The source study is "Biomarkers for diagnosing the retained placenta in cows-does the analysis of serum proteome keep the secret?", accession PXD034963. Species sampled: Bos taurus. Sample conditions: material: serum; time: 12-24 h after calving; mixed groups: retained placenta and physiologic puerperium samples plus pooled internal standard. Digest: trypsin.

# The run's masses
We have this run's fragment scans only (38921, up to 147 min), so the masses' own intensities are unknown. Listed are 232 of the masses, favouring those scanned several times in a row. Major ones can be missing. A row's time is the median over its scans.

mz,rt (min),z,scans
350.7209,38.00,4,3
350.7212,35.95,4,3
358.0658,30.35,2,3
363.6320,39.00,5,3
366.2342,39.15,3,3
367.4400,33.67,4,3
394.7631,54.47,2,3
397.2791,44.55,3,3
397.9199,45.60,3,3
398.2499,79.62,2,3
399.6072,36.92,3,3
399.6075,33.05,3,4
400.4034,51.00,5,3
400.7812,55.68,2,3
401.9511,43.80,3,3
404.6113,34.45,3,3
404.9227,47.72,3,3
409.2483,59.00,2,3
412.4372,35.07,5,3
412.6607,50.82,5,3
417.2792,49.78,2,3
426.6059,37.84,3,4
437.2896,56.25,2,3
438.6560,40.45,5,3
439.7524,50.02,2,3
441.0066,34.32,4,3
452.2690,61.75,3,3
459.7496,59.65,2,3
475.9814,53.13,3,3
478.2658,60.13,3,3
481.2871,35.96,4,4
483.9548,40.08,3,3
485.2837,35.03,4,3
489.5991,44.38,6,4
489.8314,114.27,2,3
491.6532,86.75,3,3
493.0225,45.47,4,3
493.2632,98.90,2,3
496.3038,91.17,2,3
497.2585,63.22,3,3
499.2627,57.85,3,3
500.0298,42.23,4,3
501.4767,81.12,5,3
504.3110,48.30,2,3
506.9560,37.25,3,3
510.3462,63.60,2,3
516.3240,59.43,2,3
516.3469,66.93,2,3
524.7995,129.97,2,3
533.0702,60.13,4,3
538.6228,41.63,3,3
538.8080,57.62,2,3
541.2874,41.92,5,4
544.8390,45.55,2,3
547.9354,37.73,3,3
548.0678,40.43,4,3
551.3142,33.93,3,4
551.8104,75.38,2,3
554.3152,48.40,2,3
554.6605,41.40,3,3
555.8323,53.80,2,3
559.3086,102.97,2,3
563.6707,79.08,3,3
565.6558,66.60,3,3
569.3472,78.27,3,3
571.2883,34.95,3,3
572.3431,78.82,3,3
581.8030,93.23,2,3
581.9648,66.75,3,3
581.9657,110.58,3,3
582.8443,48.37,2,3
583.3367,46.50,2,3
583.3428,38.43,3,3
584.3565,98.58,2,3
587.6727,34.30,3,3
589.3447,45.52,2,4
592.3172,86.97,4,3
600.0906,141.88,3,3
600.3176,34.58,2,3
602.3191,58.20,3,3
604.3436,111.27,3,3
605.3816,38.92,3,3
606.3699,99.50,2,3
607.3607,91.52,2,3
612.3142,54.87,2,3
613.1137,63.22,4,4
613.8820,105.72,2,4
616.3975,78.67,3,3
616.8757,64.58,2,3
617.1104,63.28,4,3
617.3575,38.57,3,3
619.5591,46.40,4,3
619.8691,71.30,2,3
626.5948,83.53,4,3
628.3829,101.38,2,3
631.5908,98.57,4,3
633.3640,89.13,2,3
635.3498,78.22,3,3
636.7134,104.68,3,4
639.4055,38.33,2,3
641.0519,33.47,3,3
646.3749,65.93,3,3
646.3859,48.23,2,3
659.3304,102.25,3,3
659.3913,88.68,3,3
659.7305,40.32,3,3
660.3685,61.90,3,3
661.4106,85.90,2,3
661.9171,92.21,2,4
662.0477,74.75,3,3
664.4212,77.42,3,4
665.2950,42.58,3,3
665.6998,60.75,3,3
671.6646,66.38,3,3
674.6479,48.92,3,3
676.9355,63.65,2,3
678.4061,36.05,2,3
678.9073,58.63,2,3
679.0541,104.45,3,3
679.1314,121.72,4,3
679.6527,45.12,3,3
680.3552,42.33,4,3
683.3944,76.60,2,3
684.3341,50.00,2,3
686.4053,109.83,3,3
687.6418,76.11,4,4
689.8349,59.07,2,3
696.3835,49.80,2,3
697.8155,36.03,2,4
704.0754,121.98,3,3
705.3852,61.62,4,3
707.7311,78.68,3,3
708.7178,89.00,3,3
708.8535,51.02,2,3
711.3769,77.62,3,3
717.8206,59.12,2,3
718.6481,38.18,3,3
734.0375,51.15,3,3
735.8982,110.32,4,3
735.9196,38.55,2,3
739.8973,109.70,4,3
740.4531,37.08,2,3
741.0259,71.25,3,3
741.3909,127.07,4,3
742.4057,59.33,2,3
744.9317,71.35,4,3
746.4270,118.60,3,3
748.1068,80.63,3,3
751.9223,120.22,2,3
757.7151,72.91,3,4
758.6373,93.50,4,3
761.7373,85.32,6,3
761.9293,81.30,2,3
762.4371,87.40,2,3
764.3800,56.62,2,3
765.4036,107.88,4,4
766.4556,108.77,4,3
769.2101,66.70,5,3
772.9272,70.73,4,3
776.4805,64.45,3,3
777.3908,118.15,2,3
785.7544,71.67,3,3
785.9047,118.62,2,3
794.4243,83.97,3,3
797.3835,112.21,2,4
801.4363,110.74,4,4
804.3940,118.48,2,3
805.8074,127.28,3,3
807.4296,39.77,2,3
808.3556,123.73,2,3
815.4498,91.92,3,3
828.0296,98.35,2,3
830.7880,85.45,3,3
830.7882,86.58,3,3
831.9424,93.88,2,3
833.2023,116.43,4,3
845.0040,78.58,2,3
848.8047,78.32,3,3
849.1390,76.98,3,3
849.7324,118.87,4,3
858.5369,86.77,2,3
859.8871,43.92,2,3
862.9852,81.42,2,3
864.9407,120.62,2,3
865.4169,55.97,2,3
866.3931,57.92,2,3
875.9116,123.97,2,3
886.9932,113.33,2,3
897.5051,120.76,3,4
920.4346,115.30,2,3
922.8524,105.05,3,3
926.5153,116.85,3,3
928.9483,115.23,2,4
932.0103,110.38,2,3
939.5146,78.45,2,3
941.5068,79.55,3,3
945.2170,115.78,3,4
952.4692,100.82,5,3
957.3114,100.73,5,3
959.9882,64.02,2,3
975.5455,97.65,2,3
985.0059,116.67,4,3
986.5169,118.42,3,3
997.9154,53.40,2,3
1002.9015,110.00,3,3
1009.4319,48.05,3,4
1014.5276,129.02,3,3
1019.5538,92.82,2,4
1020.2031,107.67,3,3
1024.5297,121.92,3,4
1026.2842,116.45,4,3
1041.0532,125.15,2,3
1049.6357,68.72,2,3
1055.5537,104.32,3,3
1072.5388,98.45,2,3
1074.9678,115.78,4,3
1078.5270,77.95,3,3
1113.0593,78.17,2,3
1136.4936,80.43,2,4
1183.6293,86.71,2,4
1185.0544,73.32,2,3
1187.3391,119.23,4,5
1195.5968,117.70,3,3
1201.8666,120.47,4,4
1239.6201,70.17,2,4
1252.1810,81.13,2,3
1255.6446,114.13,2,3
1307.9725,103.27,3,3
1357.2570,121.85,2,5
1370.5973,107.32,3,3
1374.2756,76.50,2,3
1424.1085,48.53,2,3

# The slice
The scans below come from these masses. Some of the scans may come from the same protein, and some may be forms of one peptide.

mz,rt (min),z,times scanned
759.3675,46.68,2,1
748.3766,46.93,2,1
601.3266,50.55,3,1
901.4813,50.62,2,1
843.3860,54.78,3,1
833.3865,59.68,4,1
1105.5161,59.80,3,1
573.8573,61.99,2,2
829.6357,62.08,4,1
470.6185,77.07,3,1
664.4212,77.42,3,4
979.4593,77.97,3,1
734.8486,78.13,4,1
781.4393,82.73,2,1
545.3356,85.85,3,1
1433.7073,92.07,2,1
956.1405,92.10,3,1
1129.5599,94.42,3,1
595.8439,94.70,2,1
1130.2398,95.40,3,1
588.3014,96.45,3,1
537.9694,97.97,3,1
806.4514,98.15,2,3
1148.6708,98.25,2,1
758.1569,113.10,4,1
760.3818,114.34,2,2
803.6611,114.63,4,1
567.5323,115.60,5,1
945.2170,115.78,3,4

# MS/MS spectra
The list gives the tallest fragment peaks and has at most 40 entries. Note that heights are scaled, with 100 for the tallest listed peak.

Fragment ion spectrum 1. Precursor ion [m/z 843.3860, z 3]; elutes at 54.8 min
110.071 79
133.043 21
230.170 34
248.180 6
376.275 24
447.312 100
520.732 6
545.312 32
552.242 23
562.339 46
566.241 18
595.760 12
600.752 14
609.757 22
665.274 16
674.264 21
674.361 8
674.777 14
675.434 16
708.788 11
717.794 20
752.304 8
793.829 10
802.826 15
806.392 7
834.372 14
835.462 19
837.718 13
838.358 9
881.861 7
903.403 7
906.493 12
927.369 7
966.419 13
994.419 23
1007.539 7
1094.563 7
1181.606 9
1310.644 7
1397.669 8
Marked peaks: {"110.07": "immonium H", "133.04": "immonium C(cam)", "230.17": "tag ion", "376.28": "y1", "447.31": "y2", "545.31": "b3", "562.34": "y3", "566.24": "b7++", "600.75": "b8-H2O++", "609.76": "b8++", "665.27": "b9-H2O++", "674.36": "b4", "708.79": "b10-H2O++", "717.79": "b10++", "752.30": "b11-H2O++", "802.83": "b12-H2O++", "835.46": "y5", "837.72": "precursor-NH3+++", "906.49": "y6", "927.37": "b14++", "966.42": "a6", "994.42": "b6", "1007.54": "y7", "1094.56": "y8", "1181.61": "y9", "1310.64": "y10", "1397.67": "y11"}
Best match: [+229.1629]-SLDEC[+57.0215]C[+57.0215]HSESSTAC[+57.0215]LN[+0.9840]AK[+229.1629]
Estimated confidence: confident
Source protein: Vitamin D-binding protein (GC, Q3MHN5)

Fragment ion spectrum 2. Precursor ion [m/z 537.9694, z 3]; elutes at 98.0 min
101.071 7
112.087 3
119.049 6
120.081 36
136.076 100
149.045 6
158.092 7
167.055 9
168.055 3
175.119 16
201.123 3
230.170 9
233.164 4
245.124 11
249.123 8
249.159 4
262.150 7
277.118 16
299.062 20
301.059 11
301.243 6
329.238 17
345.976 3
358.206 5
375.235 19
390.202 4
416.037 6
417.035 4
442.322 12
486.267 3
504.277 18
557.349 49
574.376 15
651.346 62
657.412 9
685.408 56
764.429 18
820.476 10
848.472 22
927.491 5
Marked peaks: {"101.07": "immonium Q", "112.09": "immonium R-NH3", "120.08": "immonium F", "136.08": "immonium Y", "158.09": "y1-NH3", "175.12": "y1", "201.12": "int(LS)", "230.17": "tag ion", "245.12": "y2-NH3", "249.12": "int(FE-CO)", "262.15": "y2", "277.12": "int(FE)", "301.24": "a1", "329.24": "b1", "358.21": "y3-NH3", "375.24": "y3", "390.20": "int(IFE)", "442.32": "b2", "486.27": "y4-H2O", "504.28": "y4", "557.35": "b3", "651.35": "y5", "657.41": "a4", "685.41": "b4", "764.43": "y6", "820.48": "a5", "848.47": "b5", "927.49": "y7"}
Best match: [+229.1629]-VLDQYIFELSR
Estimated confidence: confident
Source protein: Vitamin D-binding protein (GC, Q3MHN5)

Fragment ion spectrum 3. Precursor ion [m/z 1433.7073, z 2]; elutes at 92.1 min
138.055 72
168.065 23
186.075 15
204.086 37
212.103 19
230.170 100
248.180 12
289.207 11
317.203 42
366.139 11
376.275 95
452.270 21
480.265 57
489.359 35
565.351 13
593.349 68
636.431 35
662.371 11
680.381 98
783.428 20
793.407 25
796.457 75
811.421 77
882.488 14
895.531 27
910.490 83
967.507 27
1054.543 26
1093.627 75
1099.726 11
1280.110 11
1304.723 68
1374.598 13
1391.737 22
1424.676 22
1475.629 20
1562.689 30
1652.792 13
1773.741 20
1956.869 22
Marked peaks: {"212.10": "int(PN)", "230.17": "tag ion", "289.21": "a1", "317.20": "b1", "376.28": "y1", "452.27": "a2", "480.27": "b2", "489.36": "y2", "565.35": "a3", "593.35": "b3", "636.43": "y3", "662.37": "b4-H2O", "680.38": "b4", "783.43": "a5", "793.41": "b5-H2O", "796.46": "y4", "811.42": "b5", "895.53": "y5", "910.49": "b6", "967.51": "b7", "1054.54": "b8", "1093.63": "y7", "1304.72": "y9", "1374.60": "b10", "1562.69": "b12"}
Best match: [+229.1629]-SYLSMVGSC[+57.0215]C[+57.0215]TSPNPTVC[+57.0215]FLK[+229.1629]
Estimated confidence: confident
Source protein: Vitamin D-binding protein (GC, Q3MHN5)

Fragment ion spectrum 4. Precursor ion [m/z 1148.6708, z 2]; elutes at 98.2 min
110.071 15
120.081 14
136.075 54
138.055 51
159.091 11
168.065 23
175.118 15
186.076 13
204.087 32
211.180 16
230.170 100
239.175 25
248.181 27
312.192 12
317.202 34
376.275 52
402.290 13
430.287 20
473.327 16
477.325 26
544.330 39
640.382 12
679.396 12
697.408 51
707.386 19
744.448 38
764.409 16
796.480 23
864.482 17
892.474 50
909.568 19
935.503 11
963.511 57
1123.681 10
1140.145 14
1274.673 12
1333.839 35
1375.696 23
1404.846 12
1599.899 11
Marked peaks: {"136.08": "immonium Y", "230.17": "tag ion", "312.19": "int(PLT)", "317.20": "b1", "376.28": "y1", "402.29": "a2", "430.29": "b2", "477.33": "y2", "544.33": "b3", "640.38": "y3", "679.40": "y4-H2O", "697.41": "y4", "707.39": "b4", "764.41": "b5", "796.48": "y5", "864.48": "a6", "892.47": "b6", "909.57": "y6", "963.51": "b7", "1123.68": "y8", "1140.15": "precursor-NH3++", "1274.67": "b10", "1333.84": "y10", "1404.85": "y11", "1599.90": "b13"}
Best match: [+229.1629]-SINYGQAPLTLLVGYTK[+229.1629]
Estimated confidence: confident
Source protein: Vitamin D-binding protein (GC, Q3MHN5)

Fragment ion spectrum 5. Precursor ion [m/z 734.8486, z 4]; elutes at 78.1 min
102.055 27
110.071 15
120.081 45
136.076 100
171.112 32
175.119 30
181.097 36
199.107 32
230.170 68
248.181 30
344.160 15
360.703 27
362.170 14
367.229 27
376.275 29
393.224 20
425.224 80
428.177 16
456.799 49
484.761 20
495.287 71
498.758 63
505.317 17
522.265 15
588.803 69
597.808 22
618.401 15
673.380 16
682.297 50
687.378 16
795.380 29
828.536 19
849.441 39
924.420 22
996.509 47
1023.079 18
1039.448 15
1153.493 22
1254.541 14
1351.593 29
Marked peaks: {"102.06": "immonium E", "110.07": "immonium H", "120.08": "immonium F", "136.08": "immonium Y", "171.11": "int(PT-CO)", "175.12": "y1", "181.10": "int(PT-H2O)", "199.11": "int(PT)", "230.17": "tag ion", "344.16": "int(PTY-H2O)", "360.70": "b4++", "362.17": "int(PTY)", "367.23": "b1", "393.22": "y3", "425.22": "b5++", "428.18": "int(PTND)", "495.29": "b2", "498.76": "b6++", "522.27": "y4", "588.80": "b8-H2O++", "597.81": "b8++", "682.30": "y5", "795.38": "y6", "849.44": "b5", "924.42": "y7", "996.51": "b6", "1039.45": "y8", "1153.49": "y9", "1254.54": "y10", "1351.59": "y11"}
Best match: [+229.1629]-HQPQEFPTYVEPTNDEIC[+57.0215]EAFR
Estimated confidence: confident
Source protein: Vitamin D-binding protein (GC, Q3MHN5)

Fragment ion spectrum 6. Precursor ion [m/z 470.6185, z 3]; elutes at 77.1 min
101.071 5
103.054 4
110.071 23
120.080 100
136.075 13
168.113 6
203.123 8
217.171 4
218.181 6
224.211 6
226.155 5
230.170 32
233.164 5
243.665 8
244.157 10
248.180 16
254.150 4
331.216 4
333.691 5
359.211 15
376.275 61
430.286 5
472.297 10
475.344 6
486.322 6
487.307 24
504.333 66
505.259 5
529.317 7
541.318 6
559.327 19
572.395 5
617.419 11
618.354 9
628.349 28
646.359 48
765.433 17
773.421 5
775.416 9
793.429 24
Marked peaks: {"101.07": "immonium Q", "120.08": "immonium F", "230.17": "tag ion", "244.16": "y2-NH3++", "331.22": "a1", "359.21": "b1", "376.28": "y1", "472.30": "b2", "486.32": "y2-H2O", "487.31": "y2-NH3", "504.33": "y2", "541.32": "b3-H2O", "559.33": "b3", "617.42": "y3", "628.35": "b4-H2O", "646.36": "b4", "765.43": "a5", "775.42": "b5-H2O", "793.43": "b5"}
Best match: [+229.1629]-ELSSFIQK[+229.1629]
Estimated confidence: confident
Source protein: Vitamin D-binding protein (GC, Q3MHN5)

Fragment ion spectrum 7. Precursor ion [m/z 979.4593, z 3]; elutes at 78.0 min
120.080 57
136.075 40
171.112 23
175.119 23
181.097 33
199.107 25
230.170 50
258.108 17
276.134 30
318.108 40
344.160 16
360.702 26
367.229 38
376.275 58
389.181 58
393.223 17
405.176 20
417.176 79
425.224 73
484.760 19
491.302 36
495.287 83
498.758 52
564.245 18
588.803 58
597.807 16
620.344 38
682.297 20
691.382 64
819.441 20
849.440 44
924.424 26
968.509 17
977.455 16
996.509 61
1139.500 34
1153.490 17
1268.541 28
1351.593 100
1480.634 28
The same neutral mass as scan 5, at another charge and at about the same time. Recurring here: that scan's b6++, b8++, y1, y3, y5, y7, y9 and y11.
Marked peaks: {"120.08": "immonium F", "136.08": "immonium Y", "171.11": "int(PT-CO)", "175.12": "y1", "181.10": "int(PT-H2O)", "199.11": "int(PT)", "230.17": "tag ion", "258.11": "int(QE)", "360.70": "b4++", "367.23": "b1", "393.22": "y3", "405.18": "int(QEF)", "425.22": "b5++", "495.29": "b2", "498.76": "b6++", "588.80": "b8-H2O++", "597.81": "b8++", "682.30": "y5", "849.44": "b5", "924.42": "y7", "968.51": "a6", "996.51": "b6", "1153.49": "y9", "1351.59": "y11", "1480.63": "y12"}
Best match: [+229.1629]-HQPQEFPTYVEPTNDEIC[+57.0215]EAFR
Estimated confidence: confident
Source protein: Vitamin D-binding protein (GC, Q3MHN5)

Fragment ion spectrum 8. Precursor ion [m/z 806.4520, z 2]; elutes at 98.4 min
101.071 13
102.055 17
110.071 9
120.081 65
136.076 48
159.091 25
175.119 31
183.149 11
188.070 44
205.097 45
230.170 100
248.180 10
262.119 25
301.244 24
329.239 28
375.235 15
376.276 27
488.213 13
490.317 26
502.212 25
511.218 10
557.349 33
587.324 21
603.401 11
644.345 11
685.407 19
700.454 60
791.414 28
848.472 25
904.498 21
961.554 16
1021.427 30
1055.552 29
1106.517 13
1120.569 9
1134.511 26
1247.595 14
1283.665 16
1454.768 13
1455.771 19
Same neutral mass as scan 2, at another charge and at about the same time. Recurring here: that scan's b1, b3, b4, b5, y1 and y3.
Marked peaks: {"101.07": "immonium Q", "102.06": "immonium E", "120.08": "immonium F", "136.08": "immonium Y", "175.12": "y1", "230.17": "tag ion", "301.24": "a1", "329.24": "b1", "375.24": "y3", "557.35": "b3", "685.41": "b4", "848.47": "b5", "961.55": "b6", "1055.55": "y8", "1283.67": "y10"}
Best match: [+229.1629]-VLDQYIFELSR
Estimated confidence: confident
Source protein: Vitamin D-binding protein (GC, Q3MHN5)

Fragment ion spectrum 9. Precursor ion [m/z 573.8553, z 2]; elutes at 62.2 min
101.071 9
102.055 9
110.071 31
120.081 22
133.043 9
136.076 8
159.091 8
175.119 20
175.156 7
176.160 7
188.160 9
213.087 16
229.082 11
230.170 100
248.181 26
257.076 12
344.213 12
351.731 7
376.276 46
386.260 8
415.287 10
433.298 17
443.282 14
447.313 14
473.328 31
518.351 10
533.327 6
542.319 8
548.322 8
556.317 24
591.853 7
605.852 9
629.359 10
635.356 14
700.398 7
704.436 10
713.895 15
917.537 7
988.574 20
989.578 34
Marked peaks: {"159.09": "immonium W", "230.17": "tag ion", "344.21": "b2", "376.28": "y1", "415.29": "a3", "443.28": "b3", "447.31": "y2", "518.35": "y3", "629.36": "b4", "700.40": "b5", "704.44": "y4"}
Best match: [+229.1629]-GGVWAAK[+229.1629]
Estimated confidence: confident
Source protein: Serum amyloid A-4 protein (SAA4, Q32L76)

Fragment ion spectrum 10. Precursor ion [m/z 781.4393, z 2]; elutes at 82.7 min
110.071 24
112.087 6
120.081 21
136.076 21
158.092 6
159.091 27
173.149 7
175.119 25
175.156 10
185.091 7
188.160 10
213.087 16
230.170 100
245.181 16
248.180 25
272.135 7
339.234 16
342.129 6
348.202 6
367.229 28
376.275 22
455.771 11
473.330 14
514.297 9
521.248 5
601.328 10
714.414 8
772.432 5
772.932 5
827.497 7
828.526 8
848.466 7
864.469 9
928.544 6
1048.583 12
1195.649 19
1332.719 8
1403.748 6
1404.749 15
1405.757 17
Marked peaks: {"110.07": "immonium H", "112.09": "immonium R-NH3", "120.08": "immonium F", "158.09": "y1-NH3", "175.12": "y1", "230.17": "tag ion", "272.14": "y2-NH3", "339.23": "a1", "367.23": "b1", "455.77": "b6-H2O++", "514.30": "b2", "521.25": "y4", "601.33": "b3", "714.41": "b4", "772.43": "precursor-H2O++", "772.93": "precursor-NH3++", "827.50": "b5", "848.47": "y7", "928.54": "b6", "1048.58": "y9", "1195.65": "y10"}
Best match: [+229.1629]-HFSLLTIMTNR
Estimated confidence: confident
Source protein: Vitamin D-binding protein (GC, Q3MHN5)

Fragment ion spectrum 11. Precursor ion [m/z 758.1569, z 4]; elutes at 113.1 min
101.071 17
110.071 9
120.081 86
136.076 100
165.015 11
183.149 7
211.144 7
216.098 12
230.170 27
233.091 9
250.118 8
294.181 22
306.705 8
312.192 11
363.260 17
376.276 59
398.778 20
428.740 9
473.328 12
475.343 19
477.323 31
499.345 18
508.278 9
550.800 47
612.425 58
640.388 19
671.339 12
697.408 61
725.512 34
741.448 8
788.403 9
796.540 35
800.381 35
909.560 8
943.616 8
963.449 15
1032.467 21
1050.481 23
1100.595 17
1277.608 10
Against scan 4, this peptide measures about 733.27 Da heavier. Recurring here: scan 4's y1, y2, y3, y4 and y6. Moved by the same mass: scan 4's b1 to 1050.48 (b6 here), b3 to 1277.61 (b8 here).
Marked peaks: {"101.07": "immonium Q", "120.08": "immonium F", "136.08": "immonium Y", "183.15": "int(PL-CO)", "211.14": "int(PL)", "230.17": "tag ion", "294.18": "int(PLT-H2O)", "312.19": "int(PLT)", "376.28": "y1", "477.32": "y2", "508.28": "b2", "640.39": "y3", "671.34": "b3", "697.41": "y4", "800.38": "b4", "909.56": "y6", "963.45": "b5", "1032.47": "b6-H2O", "1050.48": "b6", "1277.61": "b8"}
Best match: [+229.1629]-FMYEYSINYGQAPLTLLVGYTK[+229.1629]
Estimated confidence: confident
Source protein: Vitamin D-binding protein (GC, Q3MHN5)

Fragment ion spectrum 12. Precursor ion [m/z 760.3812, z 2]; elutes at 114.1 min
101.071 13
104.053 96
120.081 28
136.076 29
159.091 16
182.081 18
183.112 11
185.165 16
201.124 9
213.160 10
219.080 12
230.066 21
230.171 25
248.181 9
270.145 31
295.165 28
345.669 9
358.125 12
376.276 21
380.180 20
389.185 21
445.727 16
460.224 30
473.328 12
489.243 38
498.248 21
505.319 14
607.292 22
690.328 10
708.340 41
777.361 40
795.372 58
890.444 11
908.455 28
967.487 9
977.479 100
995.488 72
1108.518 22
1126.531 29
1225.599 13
Marked peaks: {"104.05": "immonium M", "120.08": "immonium F", "136.08": "immonium Y", "182.08": "y1", "183.11": "int(SL-H2O)", "185.17": "int(VL-CO)", "201.12": "int(SL)", "213.16": "int(VL)", "219.08": "int(SM)", "230.17": "tag ion", "295.17": "y2", "460.22": "b2", "607.29": "b3", "690.33": "b4-H2O", "708.34": "b4", "777.36": "b5-H2O", "795.37": "b5", "890.44": "b6-H2O", "908.46": "b6", "967.49": "a7", "977.48": "b7-H2O", "995.49": "b7", "1108.52": "b8-H2O", "1126.53": "b8", "1225.60": "b9"}
Best match: [+229.1629]-DDFTSLSMVLY
Estimated confidence: confident
Source protein: a variant or close relative of Vitamin D-binding protein (GC, Q3MHN5)

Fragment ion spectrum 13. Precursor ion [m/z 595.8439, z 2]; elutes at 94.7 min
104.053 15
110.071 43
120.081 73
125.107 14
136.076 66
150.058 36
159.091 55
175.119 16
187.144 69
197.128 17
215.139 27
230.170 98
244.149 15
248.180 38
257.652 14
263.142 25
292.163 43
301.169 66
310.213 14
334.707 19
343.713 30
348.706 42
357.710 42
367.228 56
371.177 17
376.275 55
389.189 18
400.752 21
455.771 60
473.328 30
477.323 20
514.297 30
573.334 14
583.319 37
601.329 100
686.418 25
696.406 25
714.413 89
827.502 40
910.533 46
Against scan 10, the neutral mass is about 371.19 Da lighter. The peaks in common include scan 10's b1, b2, b3, b4 and b5. Moved by the same mass: scan 10's y4 to 150.06 (y1 here).
Marked peaks: {"104.05": "immonium M", "110.07": "immonium H", "120.08": "immonium F", "150.06": "y1", "187.14": "int(LT-CO)", "197.13": "int(LT-H2O)", "215.14": "int(LT)", "230.17": "tag ion", "263.14": "y2", "348.71": "b4-H2O++", "357.71": "b4++", "367.23": "b1", "455.77": "b6-H2O++", "514.30": "b2", "573.33": "a3", "583.32": "b3-H2O", "601.33": "b3", "686.42": "a4", "696.41": "b4-H2O", "714.41": "b4", "827.50": "b5", "910.53": "b6-H2O"}
Best match: [+229.1629]-HFSLLTIM
Estimated confidence: confident
Source protein: Vitamin D-binding protein (GC, Q3MHN5)

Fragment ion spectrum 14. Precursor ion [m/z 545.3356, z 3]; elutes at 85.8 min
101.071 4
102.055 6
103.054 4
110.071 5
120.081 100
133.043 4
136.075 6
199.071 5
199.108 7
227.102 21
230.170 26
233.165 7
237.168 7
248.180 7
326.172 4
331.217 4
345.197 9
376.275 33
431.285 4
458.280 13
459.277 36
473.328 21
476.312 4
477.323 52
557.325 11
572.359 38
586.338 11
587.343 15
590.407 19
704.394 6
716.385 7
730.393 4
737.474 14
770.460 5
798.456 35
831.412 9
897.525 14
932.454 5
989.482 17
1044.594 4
Marked peaks: {"101.07": "immonium Q", "102.06": "immonium E", "120.08": "immonium F", "199.11": "int(PE-CO)", "227.10": "int(PE)", "230.17": "tag ion", "326.17": "int(PEV)", "331.22": "b1", "376.28": "y1", "431.29": "a2", "459.28": "b2", "477.32": "y2", "572.36": "b3", "590.41": "y3", "737.47": "y4", "770.46": "a5", "798.46": "b5", "897.53": "b6", "1044.59": "b7"}
Best match: [+229.1629]-TQIPEVFLTK[+229.1629]
Estimated confidence: confident
Source protein: Vitamin D-binding protein (GC, Q3MHN5)

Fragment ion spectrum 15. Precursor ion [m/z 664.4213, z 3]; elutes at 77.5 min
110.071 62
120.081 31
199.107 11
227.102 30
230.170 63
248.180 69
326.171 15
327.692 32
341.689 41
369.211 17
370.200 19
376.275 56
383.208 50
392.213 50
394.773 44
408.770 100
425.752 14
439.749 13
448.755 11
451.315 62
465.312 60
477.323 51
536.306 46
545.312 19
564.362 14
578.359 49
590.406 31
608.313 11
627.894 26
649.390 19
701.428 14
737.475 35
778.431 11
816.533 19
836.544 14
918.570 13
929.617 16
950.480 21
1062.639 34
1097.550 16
Against scan 14, the neutral mass is about 357.26 Da heavier. Shared peaks include scan 14's y1, y2, y3 and y4. Shifted by that mass: that scan's b2 to 816.53 (b3 here), b3 to 929.62 (b4 here).
Marked peaks: {"120.08": "immonium F", "199.11": "int(PE-CO)", "227.10": "int(PE)", "230.17": "tag ion", "326.17": "int(PEV)", "376.28": "y1", "408.77": "b3++", "465.31": "b4++", "477.32": "y2", "578.36": "b6++", "590.41": "y3", "627.89": "b7++", "701.43": "b8++", "737.48": "y4", "816.53": "b3", "836.54": "y5", "929.62": "b4", "1062.64": "y7"}
Best match: [+229.1629]-K[+229.1629]TQIPEVFLTK[+229.1629]
Estimated confidence: confident
Source protein: Vitamin D-binding protein (GC, Q3MHN5)

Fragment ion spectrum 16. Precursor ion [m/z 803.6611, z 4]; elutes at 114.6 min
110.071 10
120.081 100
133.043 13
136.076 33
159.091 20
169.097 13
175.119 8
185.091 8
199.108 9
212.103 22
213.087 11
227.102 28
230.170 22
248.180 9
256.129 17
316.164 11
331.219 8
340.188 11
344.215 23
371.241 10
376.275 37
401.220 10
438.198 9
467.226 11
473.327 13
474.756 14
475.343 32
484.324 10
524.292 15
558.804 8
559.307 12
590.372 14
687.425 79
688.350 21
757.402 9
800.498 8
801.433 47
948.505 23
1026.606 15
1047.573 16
Marked peaks: {"120.08": "immonium F", "133.04": "immonium C(cam)", "136.08": "immonium Y", "169.10": "int(PA)", "185.09": "int(SP)", "199.11": "int(PE-CO)", "212.10": "int(PN)", "213.09": "int(PD)", "227.10": "int(PE)", "230.17": "tag ion", "256.13": "int(PAS)", "331.22": "b1", "340.19": "int(PEL)", "344.22": "y4++", "376.28": "y1", "438.20": "int(PNPE)", "467.23": "int(PASPN)", "475.34": "y2", "559.31": "b3", "590.37": "y3", "687.43": "y4", "688.35": "b4", "800.50": "y5", "801.43": "b5", "948.51": "b6", "1026.61": "y7", "1047.57": "b7"}
Best match: [+229.1629]-TPMEIFVC[+57.0215]AYFMPASPNPELPDVK[+229.1629]
Estimated confidence: confident
Source protein: Vitamin D-binding protein (GC, Q3MHN5)

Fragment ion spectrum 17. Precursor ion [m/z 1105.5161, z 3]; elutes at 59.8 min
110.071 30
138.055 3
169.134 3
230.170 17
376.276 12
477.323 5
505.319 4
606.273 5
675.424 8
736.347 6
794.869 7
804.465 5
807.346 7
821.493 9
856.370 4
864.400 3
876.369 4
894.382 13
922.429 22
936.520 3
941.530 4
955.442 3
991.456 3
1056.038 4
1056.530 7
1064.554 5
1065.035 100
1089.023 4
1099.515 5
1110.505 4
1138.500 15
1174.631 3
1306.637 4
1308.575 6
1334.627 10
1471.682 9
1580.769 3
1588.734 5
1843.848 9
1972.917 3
Marked peaks: {"110.07": "immonium H", "230.17": "tag ion", "376.28": "y1", "505.32": "y2", "606.27": "b3", "675.42": "y4", "736.35": "b11++", "794.87": "y11++", "804.47": "y5", "807.35": "b5", "876.37": "b6-H2O", "894.38": "b6", "922.43": "y14++", "941.53": "y6", "1089.02": "y17++", "1099.52": "precursor-H2O+++", "1110.51": "a8", "1138.50": "b8", "1306.64": "a10", "1334.63": "b10", "1471.68": "b11", "1588.73": "y11", "1843.85": "y14"}
Best match: [+229.1629]-SC[+57.0215]ESNSPFPVHPGTPEC[+57.0215]C[+57.0215]THEGLEK[+229.1629]
Estimated confidence: confident
Source protein: Vitamin D-binding protein (GC, Q3MHN5)

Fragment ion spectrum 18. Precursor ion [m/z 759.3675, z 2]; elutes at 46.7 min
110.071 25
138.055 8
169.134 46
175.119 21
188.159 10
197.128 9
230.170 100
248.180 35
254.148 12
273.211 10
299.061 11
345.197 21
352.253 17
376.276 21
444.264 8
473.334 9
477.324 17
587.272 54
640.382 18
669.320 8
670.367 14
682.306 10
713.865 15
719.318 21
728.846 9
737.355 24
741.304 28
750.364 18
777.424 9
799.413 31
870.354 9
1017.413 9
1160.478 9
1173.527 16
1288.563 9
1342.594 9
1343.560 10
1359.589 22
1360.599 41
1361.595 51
Marked peaks: {"230.17": "tag ion", "345.20": "b1", "376.28": "y1", "444.26": "b2", "477.32": "y2", "587.27": "y8++", "719.32": "b4", "750.36": "precursor-H2O++", "799.41": "y5", "870.35": "b5", "1173.53": "y8"}
Best match: [+229.1629]-DVC[+57.0215]DEGNTK[+229.1629] + a sodium ion in place of a proton (+21.982 Da) (site open)
Estimated confidence: probable
Source protein: Vitamin D-binding protein (GC, Q3MHN5)

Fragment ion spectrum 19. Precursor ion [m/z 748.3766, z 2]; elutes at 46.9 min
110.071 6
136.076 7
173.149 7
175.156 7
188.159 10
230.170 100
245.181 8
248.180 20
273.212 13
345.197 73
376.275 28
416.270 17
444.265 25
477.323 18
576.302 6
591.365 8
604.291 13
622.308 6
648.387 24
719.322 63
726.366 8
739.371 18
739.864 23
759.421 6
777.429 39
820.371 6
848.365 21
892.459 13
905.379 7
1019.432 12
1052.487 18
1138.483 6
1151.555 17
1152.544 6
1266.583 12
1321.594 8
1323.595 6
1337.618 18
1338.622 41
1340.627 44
Against scan 18, the neutral mass is about 21.98 Da lighter. Shared peaks include that scan's b1, b2, b4, y1 and y2. Moved by the same mass: scan 18's b5 to 848.37, y5 to 777.43, y8 to 1151.56.
Marked peaks: {"230.17": "tag ion", "345.20": "b1", "376.28": "y1", "416.27": "a2", "444.27": "b2", "477.32": "y2", "576.30": "a3", "591.37": "y3", "604.29": "b3", "648.39": "y4", "719.32": "b4", "739.37": "precursor-H2O++", "739.86": "precursor-NH3++", "759.42": "y5-H2O", "777.43": "y5", "820.37": "a5", "848.37": "b5", "892.46": "y6", "905.38": "b6", "1019.43": "b7", "1052.49": "y7", "1151.56": "y8"}
Best match: [+229.1629]-DVC[+57.0215]DEGNTK[+229.1629]
Estimated confidence: confident
Source protein: Vitamin D-binding protein (GC, Q3MHN5)

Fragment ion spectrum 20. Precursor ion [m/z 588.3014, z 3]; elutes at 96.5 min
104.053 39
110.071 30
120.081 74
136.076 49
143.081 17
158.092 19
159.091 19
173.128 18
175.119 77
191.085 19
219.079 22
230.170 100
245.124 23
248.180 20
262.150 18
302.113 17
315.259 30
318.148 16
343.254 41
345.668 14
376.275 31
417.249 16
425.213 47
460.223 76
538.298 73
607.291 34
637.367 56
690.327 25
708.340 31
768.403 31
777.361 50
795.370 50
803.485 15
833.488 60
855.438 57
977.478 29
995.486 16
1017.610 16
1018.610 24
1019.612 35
Relative to scan 12, the neutral mass is about 243.13 Da heavier. Shared peaks include scan 12's b2, b3, b4, b5 and b7. Shifted by that mass: scan 12's y1 to 425.21 (y3 here), y2 to 538.30 (y4 here).
Marked peaks: {"104.05": "immonium M", "120.08": "immonium F", "136.08": "immonium Y", "158.09": "y1-NH3", "175.12": "y1", "191.09": "int(SM-CO)", "219.08": "int(SM)", "230.17": "tag ion", "245.12": "y2-NH3", "262.15": "y2", "318.15": "int(SMV)", "425.21": "y3", "460.22": "b2", "538.30": "y4", "607.29": "b3", "637.37": "y5", "690.33": "b4-H2O", "708.34": "b4", "768.40": "y6", "777.36": "b5-H2O", "795.37": "b5", "855.44": "y7", "977.48": "b7-H2O", "995.49": "b7"}
Best match: [+229.1629]-DDFTSLSMVLYSR
Estimated confidence: confident
Source protein: a variant or close relative of Vitamin D-binding protein (GC, Q3MHN5)

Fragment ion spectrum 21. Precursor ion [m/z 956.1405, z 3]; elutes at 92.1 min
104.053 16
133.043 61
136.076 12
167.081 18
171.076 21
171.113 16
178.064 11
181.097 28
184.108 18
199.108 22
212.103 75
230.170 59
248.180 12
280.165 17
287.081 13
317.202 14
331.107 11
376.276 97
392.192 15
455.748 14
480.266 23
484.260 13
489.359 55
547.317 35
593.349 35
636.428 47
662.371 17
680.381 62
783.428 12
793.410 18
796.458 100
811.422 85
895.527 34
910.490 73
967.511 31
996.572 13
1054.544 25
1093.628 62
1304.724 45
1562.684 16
The same neutral mass as scan 3, in a different charge state and at about the same time. Shared peaks include that scan's b12, y1, y2, y3, y4, y5, y7 and y9.
Marked peaks: {"104.05": "immonium M", "133.04": "immonium C(cam)", "136.08": "immonium Y", "171.11": "int(PT-CO)", "181.10": "int(PT-H2O)", "184.11": "int(PN-CO)", "199.11": "int(PT)", "212.10": "int(PN)", "230.17": "tag ion", "317.20": "b1", "376.28": "y1", "480.27": "b2", "489.36": "y2", "547.32": "y7++", "593.35": "b3", "636.43": "y3", "662.37": "b4-H2O", "680.38": "b4", "783.43": "a5", "793.41": "b5-H2O", "796.46": "y4", "811.42": "b5", "895.53": "y5", "910.49": "b6", "967.51": "b7", "996.57": "y6", "1054.54": "b8", "1093.63": "y7", "1304.72": "y9", "1562.68": "b12"}
Best match: [+229.1629]-SYLSMVGSC[+57.0215]C[+57.0215]TSPNPTVC[+57.0215]FLK[+229.1629]
Estimated confidence: confident
Source protein: Vitamin D-binding protein (GC, Q3MHN5)

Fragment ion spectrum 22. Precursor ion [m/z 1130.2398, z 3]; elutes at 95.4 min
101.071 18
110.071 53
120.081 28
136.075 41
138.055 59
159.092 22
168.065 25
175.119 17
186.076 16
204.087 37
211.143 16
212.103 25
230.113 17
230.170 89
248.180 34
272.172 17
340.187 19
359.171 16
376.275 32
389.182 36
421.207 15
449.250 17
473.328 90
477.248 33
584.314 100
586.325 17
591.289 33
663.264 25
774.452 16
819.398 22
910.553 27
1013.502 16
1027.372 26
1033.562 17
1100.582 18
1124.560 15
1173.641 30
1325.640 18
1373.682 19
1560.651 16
Marked peaks: {"101.07": "immonium Q", "120.08": "immonium F", "136.08": "immonium Y", "159.09": "immonium W", "175.12": "y1", "230.17": "tag ion", "272.17": "y2", "584.31": "y6", "1100.58": "y10"}
Best match: [+229.1629]-VSITC[+57.0215]SGSSSNVGTGNYVTWFQQIPGSAPR with an M+2 precursor
Estimated confidence: possible
Source protein: Ig lamda chain variable region (A0A6B9SDX6), if the peptide is right

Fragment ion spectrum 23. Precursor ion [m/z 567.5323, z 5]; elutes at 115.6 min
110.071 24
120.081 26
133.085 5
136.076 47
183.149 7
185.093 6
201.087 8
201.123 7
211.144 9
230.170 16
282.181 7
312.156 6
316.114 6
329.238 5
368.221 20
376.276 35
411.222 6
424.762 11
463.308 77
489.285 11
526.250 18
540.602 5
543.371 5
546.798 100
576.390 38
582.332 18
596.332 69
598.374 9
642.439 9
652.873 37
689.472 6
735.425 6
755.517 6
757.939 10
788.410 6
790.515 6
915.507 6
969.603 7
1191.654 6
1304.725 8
Marked peaks: {"110.07": "immonium H", "183.15": "int(LP-CO)", "201.09": "int(AE)", "201.12": "int(LS)", "211.14": "int(LP)", "230.17": "tag ion", "282.18": "int(PLA)", "316.11": "int(AED)", "329.24": "b1", "368.22": "b5++", "376.28": "y1", "411.22": "int(PLAE)", "424.76": "b6++", "463.31": "y2", "489.29": "b7++", "526.25": "int(PLAED)", "546.80": "b8++", "576.39": "y3", "596.33": "b9++", "598.37": "b4", "652.87": "b10++", "689.47": "y4", "735.43": "b5", "757.94": "b12++", "790.52": "y5", "915.51": "b15++", "1191.65": "b9", "1304.73": "b10"}
Best match: [+229.1629]-VPTAHLEDVLPLAEDITTILSK[+229.1629]
Estimated confidence: confident
Source protein: Vitamin D-binding protein (GC, Q3MHN5)

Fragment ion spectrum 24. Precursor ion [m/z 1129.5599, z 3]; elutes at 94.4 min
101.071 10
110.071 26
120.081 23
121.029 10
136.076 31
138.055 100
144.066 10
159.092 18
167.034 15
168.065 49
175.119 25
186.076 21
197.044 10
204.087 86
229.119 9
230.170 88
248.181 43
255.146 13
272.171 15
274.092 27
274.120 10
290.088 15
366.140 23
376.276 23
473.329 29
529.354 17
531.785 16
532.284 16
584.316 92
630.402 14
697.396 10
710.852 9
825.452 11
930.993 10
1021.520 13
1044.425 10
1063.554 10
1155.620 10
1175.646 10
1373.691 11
Marked peaks: {"101.07": "immonium Q", "120.08": "immonium F", "136.08": "immonium Y", "159.09": "immonium W", "175.12": "y1", "230.17": "tag ion", "255.15": "y2-NH3", "272.17": "y2", "529.35": "b3", "584.32": "y6", "630.40": "b4", "697.40": "y7", "825.45": "y8", "1021.52": "b8"}
Best match: [+229.1629]-VSITC[+57.0215]SGSSSNVGTGNYVTWFQQIPGSAPR
Estimated confidence: probable
Source protein: Ig lamda chain variable region (A0A6B9SDX6)

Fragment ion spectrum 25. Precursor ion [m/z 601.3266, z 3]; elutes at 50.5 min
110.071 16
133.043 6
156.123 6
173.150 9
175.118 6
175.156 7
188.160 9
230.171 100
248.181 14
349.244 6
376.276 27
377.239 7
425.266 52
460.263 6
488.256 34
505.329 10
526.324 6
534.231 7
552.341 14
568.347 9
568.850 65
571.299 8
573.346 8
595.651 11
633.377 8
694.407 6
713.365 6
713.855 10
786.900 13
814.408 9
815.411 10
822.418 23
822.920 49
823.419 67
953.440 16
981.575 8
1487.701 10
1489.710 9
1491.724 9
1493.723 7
Marked peaks: {"133.04": "immonium C(cam)", "230.17": "tag ion", "349.24": "a1", "376.28": "y1", "377.24": "b1", "425.27": "b3++", "595.65": "precursor-NH3+++", "633.38": "y3", "713.37": "y7++", "713.86": "b7++", "953.44": "y5"}
Best match: [+229.1629]-FK[+229.1629]DC[+57.0215]C[+57.0215]QEK[+229.1629]
Estimated confidence: probable
Source protein: Vitamin D-binding protein (GC, Q3MHN5)

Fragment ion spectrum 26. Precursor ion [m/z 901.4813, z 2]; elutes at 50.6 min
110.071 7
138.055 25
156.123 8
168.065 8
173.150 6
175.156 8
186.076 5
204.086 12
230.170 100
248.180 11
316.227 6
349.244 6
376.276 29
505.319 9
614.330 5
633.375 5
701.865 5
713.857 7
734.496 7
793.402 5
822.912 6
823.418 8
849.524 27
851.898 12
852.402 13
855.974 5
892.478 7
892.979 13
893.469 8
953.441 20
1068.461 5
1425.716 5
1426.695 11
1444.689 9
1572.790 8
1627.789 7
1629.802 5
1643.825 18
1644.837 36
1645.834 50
Same neutral mass as scan 25, at another charge and at about the same time. Shared peaks include that scan's b7++, y1, y3 and y5.
Marked peaks: {"230.17": "tag ion", "349.24": "a1", "376.28": "y1", "505.32": "y2", "633.38": "y3", "713.86": "b7++", "734.50": "b2", "793.40": "y4", "849.52": "b3", "892.48": "precursor-H2O++", "892.98": "precursor-NH3++", "953.44": "y5", "1068.46": "y6", "1425.72": "y7", "1426.70": "b7"}
Best match: [+229.1629]-FK[+229.1629]DC[+57.0215]C[+57.0215]QEK[+229.1629]
Estimated confidence: confident
Source protein: Vitamin D-binding protein (GC, Q3MHN5)

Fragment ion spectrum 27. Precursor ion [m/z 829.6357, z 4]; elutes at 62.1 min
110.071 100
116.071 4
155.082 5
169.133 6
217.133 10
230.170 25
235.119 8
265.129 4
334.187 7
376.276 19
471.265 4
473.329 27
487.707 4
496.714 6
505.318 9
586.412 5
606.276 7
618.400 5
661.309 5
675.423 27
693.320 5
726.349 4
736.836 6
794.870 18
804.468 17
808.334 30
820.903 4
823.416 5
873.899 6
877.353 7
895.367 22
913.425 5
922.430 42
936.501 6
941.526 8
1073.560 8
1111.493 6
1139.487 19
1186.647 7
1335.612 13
Compared with scan 17, the neutral mass is about 0.99 Da heavier. Recurring here: that scan's b3, y1, y2, y4, y5, y6, y11++ and y14++. Moved by the same mass, divided by the ion's charge: that scan's b5 to 808.33, b6 to 895.37, b8 to 1139.49, b10 to 1335.61, b11++ to 736.84.
Marked peaks: {"110.07": "immonium H", "155.08": "int(PG)", "230.17": "tag ion", "235.12": "int(HP)", "334.19": "int(PVH)", "376.28": "y1", "471.27": "y6++", "505.32": "y2", "606.28": "b3", "618.40": "y3", "675.42": "y4", "726.35": "y17+++", "736.84": "b11++", "794.87": "y11++", "804.47": "y5", "808.33": "b5", "873.90": "y13++", "877.35": "b6-H2O", "895.37": "b6", "913.43": "y14-H2O++", "922.43": "y14++", "941.53": "y6", "1111.49": "a8", "1139.49": "b8", "1335.61": "b10"}
Best match: [+229.1629]-SC[+57.0215]ESN[+0.9840]SPFPVHPGTPEC[+57.0215]C[+57.0215]THEGLEK[+229.1629]
Estimated confidence: confident
Source protein: Vitamin D-binding protein (GC, Q3MHN5)

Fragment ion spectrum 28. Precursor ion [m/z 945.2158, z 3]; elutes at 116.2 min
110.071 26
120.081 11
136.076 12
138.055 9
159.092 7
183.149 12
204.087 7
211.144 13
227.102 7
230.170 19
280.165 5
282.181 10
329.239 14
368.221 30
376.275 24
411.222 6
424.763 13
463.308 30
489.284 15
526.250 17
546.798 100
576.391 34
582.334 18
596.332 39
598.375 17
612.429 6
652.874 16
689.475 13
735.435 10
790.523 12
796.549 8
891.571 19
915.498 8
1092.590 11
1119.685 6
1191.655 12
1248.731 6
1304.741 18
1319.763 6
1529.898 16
The same neutral mass as scan 23, at another charge. Recurring here: that scan's b10, b10++, b15++, y1, y2, y3, y4 and y5.
Marked peaks: {"110.07": "immonium H", "183.15": "int(LP-CO)", "211.14": "int(LP)", "230.17": "tag ion", "282.18": "int(PLA)", "329.24": "b1", "368.22": "b5++", "376.28": "y1", "411.22": "int(PLAE)", "424.76": "b6++", "463.31": "y2", "489.28": "b7++", "526.25": "int(PLAED)", "546.80": "b8++", "576.39": "y3", "596.33": "b9++", "598.38": "b4", "652.87": "b10++", "689.48": "y4", "735.44": "b5", "790.52": "y5", "891.57": "y6", "915.50": "b15++", "1092.59": "b8", "1119.69": "y8", "1191.66": "b9", "1248.73": "y9", "1304.74": "b10", "1319.76": "y10", "1529.90": "y12"}
Best match: [+229.1629]-VPTAHLEDVLPLAEDITTILSK[+229.1629]
Estimated confidence: confident
Source protein: Vitamin D-binding protein (GC, Q3MHN5)

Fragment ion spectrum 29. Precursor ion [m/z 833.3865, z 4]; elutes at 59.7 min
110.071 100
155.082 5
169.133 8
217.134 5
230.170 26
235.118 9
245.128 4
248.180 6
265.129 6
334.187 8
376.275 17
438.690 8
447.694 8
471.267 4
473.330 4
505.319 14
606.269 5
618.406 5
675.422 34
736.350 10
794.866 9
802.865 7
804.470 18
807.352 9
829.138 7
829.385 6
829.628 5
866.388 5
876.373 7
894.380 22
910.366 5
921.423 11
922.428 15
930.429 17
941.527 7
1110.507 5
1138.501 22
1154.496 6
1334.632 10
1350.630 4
Relative to scan 17, the neutral mass is about 15.99 Da heavier. Recurring here: that scan's b10, b11++, y1, y2, y4, y5, y6 and y11++. Shifted by that mass, divided by the ion's charge: scan 17's y14++ to 930.43.
Marked peaks: {"110.07": "immonium H", "217.13": "int(PF-CO)", "230.17": "tag ion", "245.13": "int(PF)", "334.19": "int(PVH)", "376.28": "y1", "471.27": "y6++", "505.32": "y2", "606.27": "b3", "618.41": "y3", "675.42": "y4", "736.35": "b11++", "794.87": "y11++", "804.47": "y5", "807.35": "b5", "829.14": "precursor-NH3++++", "829.39": "precursor-NH3++++ isotope", "829.63": "precursor-NH3++++ 2nd isotope", "866.39": "a6", "876.37": "b6-H2O", "894.38": "b6", "921.42": "y14-H2O++", "930.43": "y14++", "941.53": "y6", "1110.51": "a8", "1138.50": "b8", "1334.63": "b10"}
Best match: [+229.1629]-SC[+57.0215]ESNSPFPVHP[+15.9949]GTPEC[+57.0215]C[+57.0215]THEGLEK[+229.1629]
Estimated confidence: likely
Competing matches: [+229.1629]-SC[+57.0215]ESNSPFPVHPGTP[+15.9949]EC[+57.0215]C[+57.0215]THEGLEK[+229.1629] (unlikely)
Source protein: Vitamin D-binding protein (GC, Q3MHN5), if the peptide is right

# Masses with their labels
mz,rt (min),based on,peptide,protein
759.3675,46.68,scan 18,"[+229.1629]-DVC[+57.0215]DEGNTK[+229.1629] plus a sodium ion in place of a proton (+21.982 Da), site not determined",GC
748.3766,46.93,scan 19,[+229.1629]-DVC[+57.0215]DEGNTK[+229.1629],GC
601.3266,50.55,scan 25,[+229.1629]-FK[+229.1629]DC[+57.0215]C[+57.0215]QEK[+229.1629],GC
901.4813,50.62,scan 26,[+229.1629]-FK[+229.1629]DC[+57.0215]C[+57.0215]QEK[+229.1629],GC
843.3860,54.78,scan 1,[+229.1629]-SLDEC[+57.0215]C[+57.0215]HSESSTAC[+57.0215]LN[+0.9840]AK[+229.1629],GC
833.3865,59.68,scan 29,[+229.1629]-SC[+57.0215]ESNSPFPVHP[+15.9949]GTPEC[+57.0215]C[+57.0215]THEGLEK[+229.1629] (uncertain),"GC, if the peptide is right"
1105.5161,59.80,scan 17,[+229.1629]-SC[+57.0215]ESNSPFPVHPGTPEC[+57.0215]C[+57.0215]THEGLEK[+229.1629],GC
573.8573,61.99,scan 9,[+229.1629]-GGVWAAK[+229.1629],SAA4
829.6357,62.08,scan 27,[+229.1629]-SC[+57.0215]ESN[+0.9840]SPFPVHPGTPEC[+57.0215]C[+57.0215]THEGLEK[+229.1629],GC
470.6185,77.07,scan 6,[+229.1629]-ELSSFIQK[+229.1629],GC
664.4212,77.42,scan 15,[+229.1629]-K[+229.1629]TQIPEVFLTK[+229.1629],GC
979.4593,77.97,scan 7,[+229.1629]-HQPQEFPTYVEPTNDEIC[+57.0215]EAFR,GC
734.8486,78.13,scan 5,[+229.1629]-HQPQEFPTYVEPTNDEIC[+57.0215]EAFR,GC
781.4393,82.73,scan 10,[+229.1629]-HFSLLTIMTNR,GC
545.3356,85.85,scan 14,[+229.1629]-TQIPEVFLTK[+229.1629],GC
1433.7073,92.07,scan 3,[+229.1629]-SYLSMVGSC[+57.0215]C[+57.0215]TSPNPTVC[+57.0215]FLK[+229.1629],GC
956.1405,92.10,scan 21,[+229.1629]-SYLSMVGSC[+57.0215]C[+57.0215]TSPNPTVC[+57.0215]FLK[+229.1629],GC
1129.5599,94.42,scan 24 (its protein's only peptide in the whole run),[+229.1629]-VSITC[+57.0215]SGSSSNVGTGNYVTWFQQIPGSAPR,Ig lamda chain variable region (A0A6B9SDX6) (rests on one peptide)
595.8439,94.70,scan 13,[+229.1629]-HFSLLTIM,GC
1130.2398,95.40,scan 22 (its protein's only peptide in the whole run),[+229.1629]-VSITC[+57.0215]SGSSSNVGTGNYVTWFQQIPGSAPR with an M+2 precursor (uncertain),"Ig lamda chain variable region (A0A6B9SDX6), if the peptide is right (rests on one peptide)"
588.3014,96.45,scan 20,[+229.1629]-DDFTSLSMVLYSR,a variant or close relative of GC
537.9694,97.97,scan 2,[+229.1629]-VLDQYIFELSR,GC
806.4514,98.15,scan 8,[+229.1629]-VLDQYIFELSR,GC
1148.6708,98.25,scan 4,[+229.1629]-SINYGQAPLTLLVGYTK[+229.1629],GC
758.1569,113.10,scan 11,[+229.1629]-FMYEYSINYGQAPLTLLVGYTK[+229.1629],GC
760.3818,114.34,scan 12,[+229.1629]-DDFTSLSMVLY,a variant or close relative of GC
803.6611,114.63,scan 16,[+229.1629]-TPMEIFVC[+57.0215]AYFMPASPNPELPDVK[+229.1629],GC
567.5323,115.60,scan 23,[+229.1629]-VPTAHLEDVLPLAEDITTILSK[+229.1629],GC
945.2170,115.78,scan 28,[+229.1629]-VPTAHLEDVLPLAEDITTILSK[+229.1629],GC

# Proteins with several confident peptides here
- Scans 1, 2, 3, 4, 5, 6, 7, 8, 10, 11, 12, 13, 14, 15, 16, 17, 18, 19, 20, 21, 23, 25, 26, 27 and 28: 18 peptides of Vitamin D-binding protein (GC, Q3MHN5) or of its close relatives. Scan 29 may belong here too.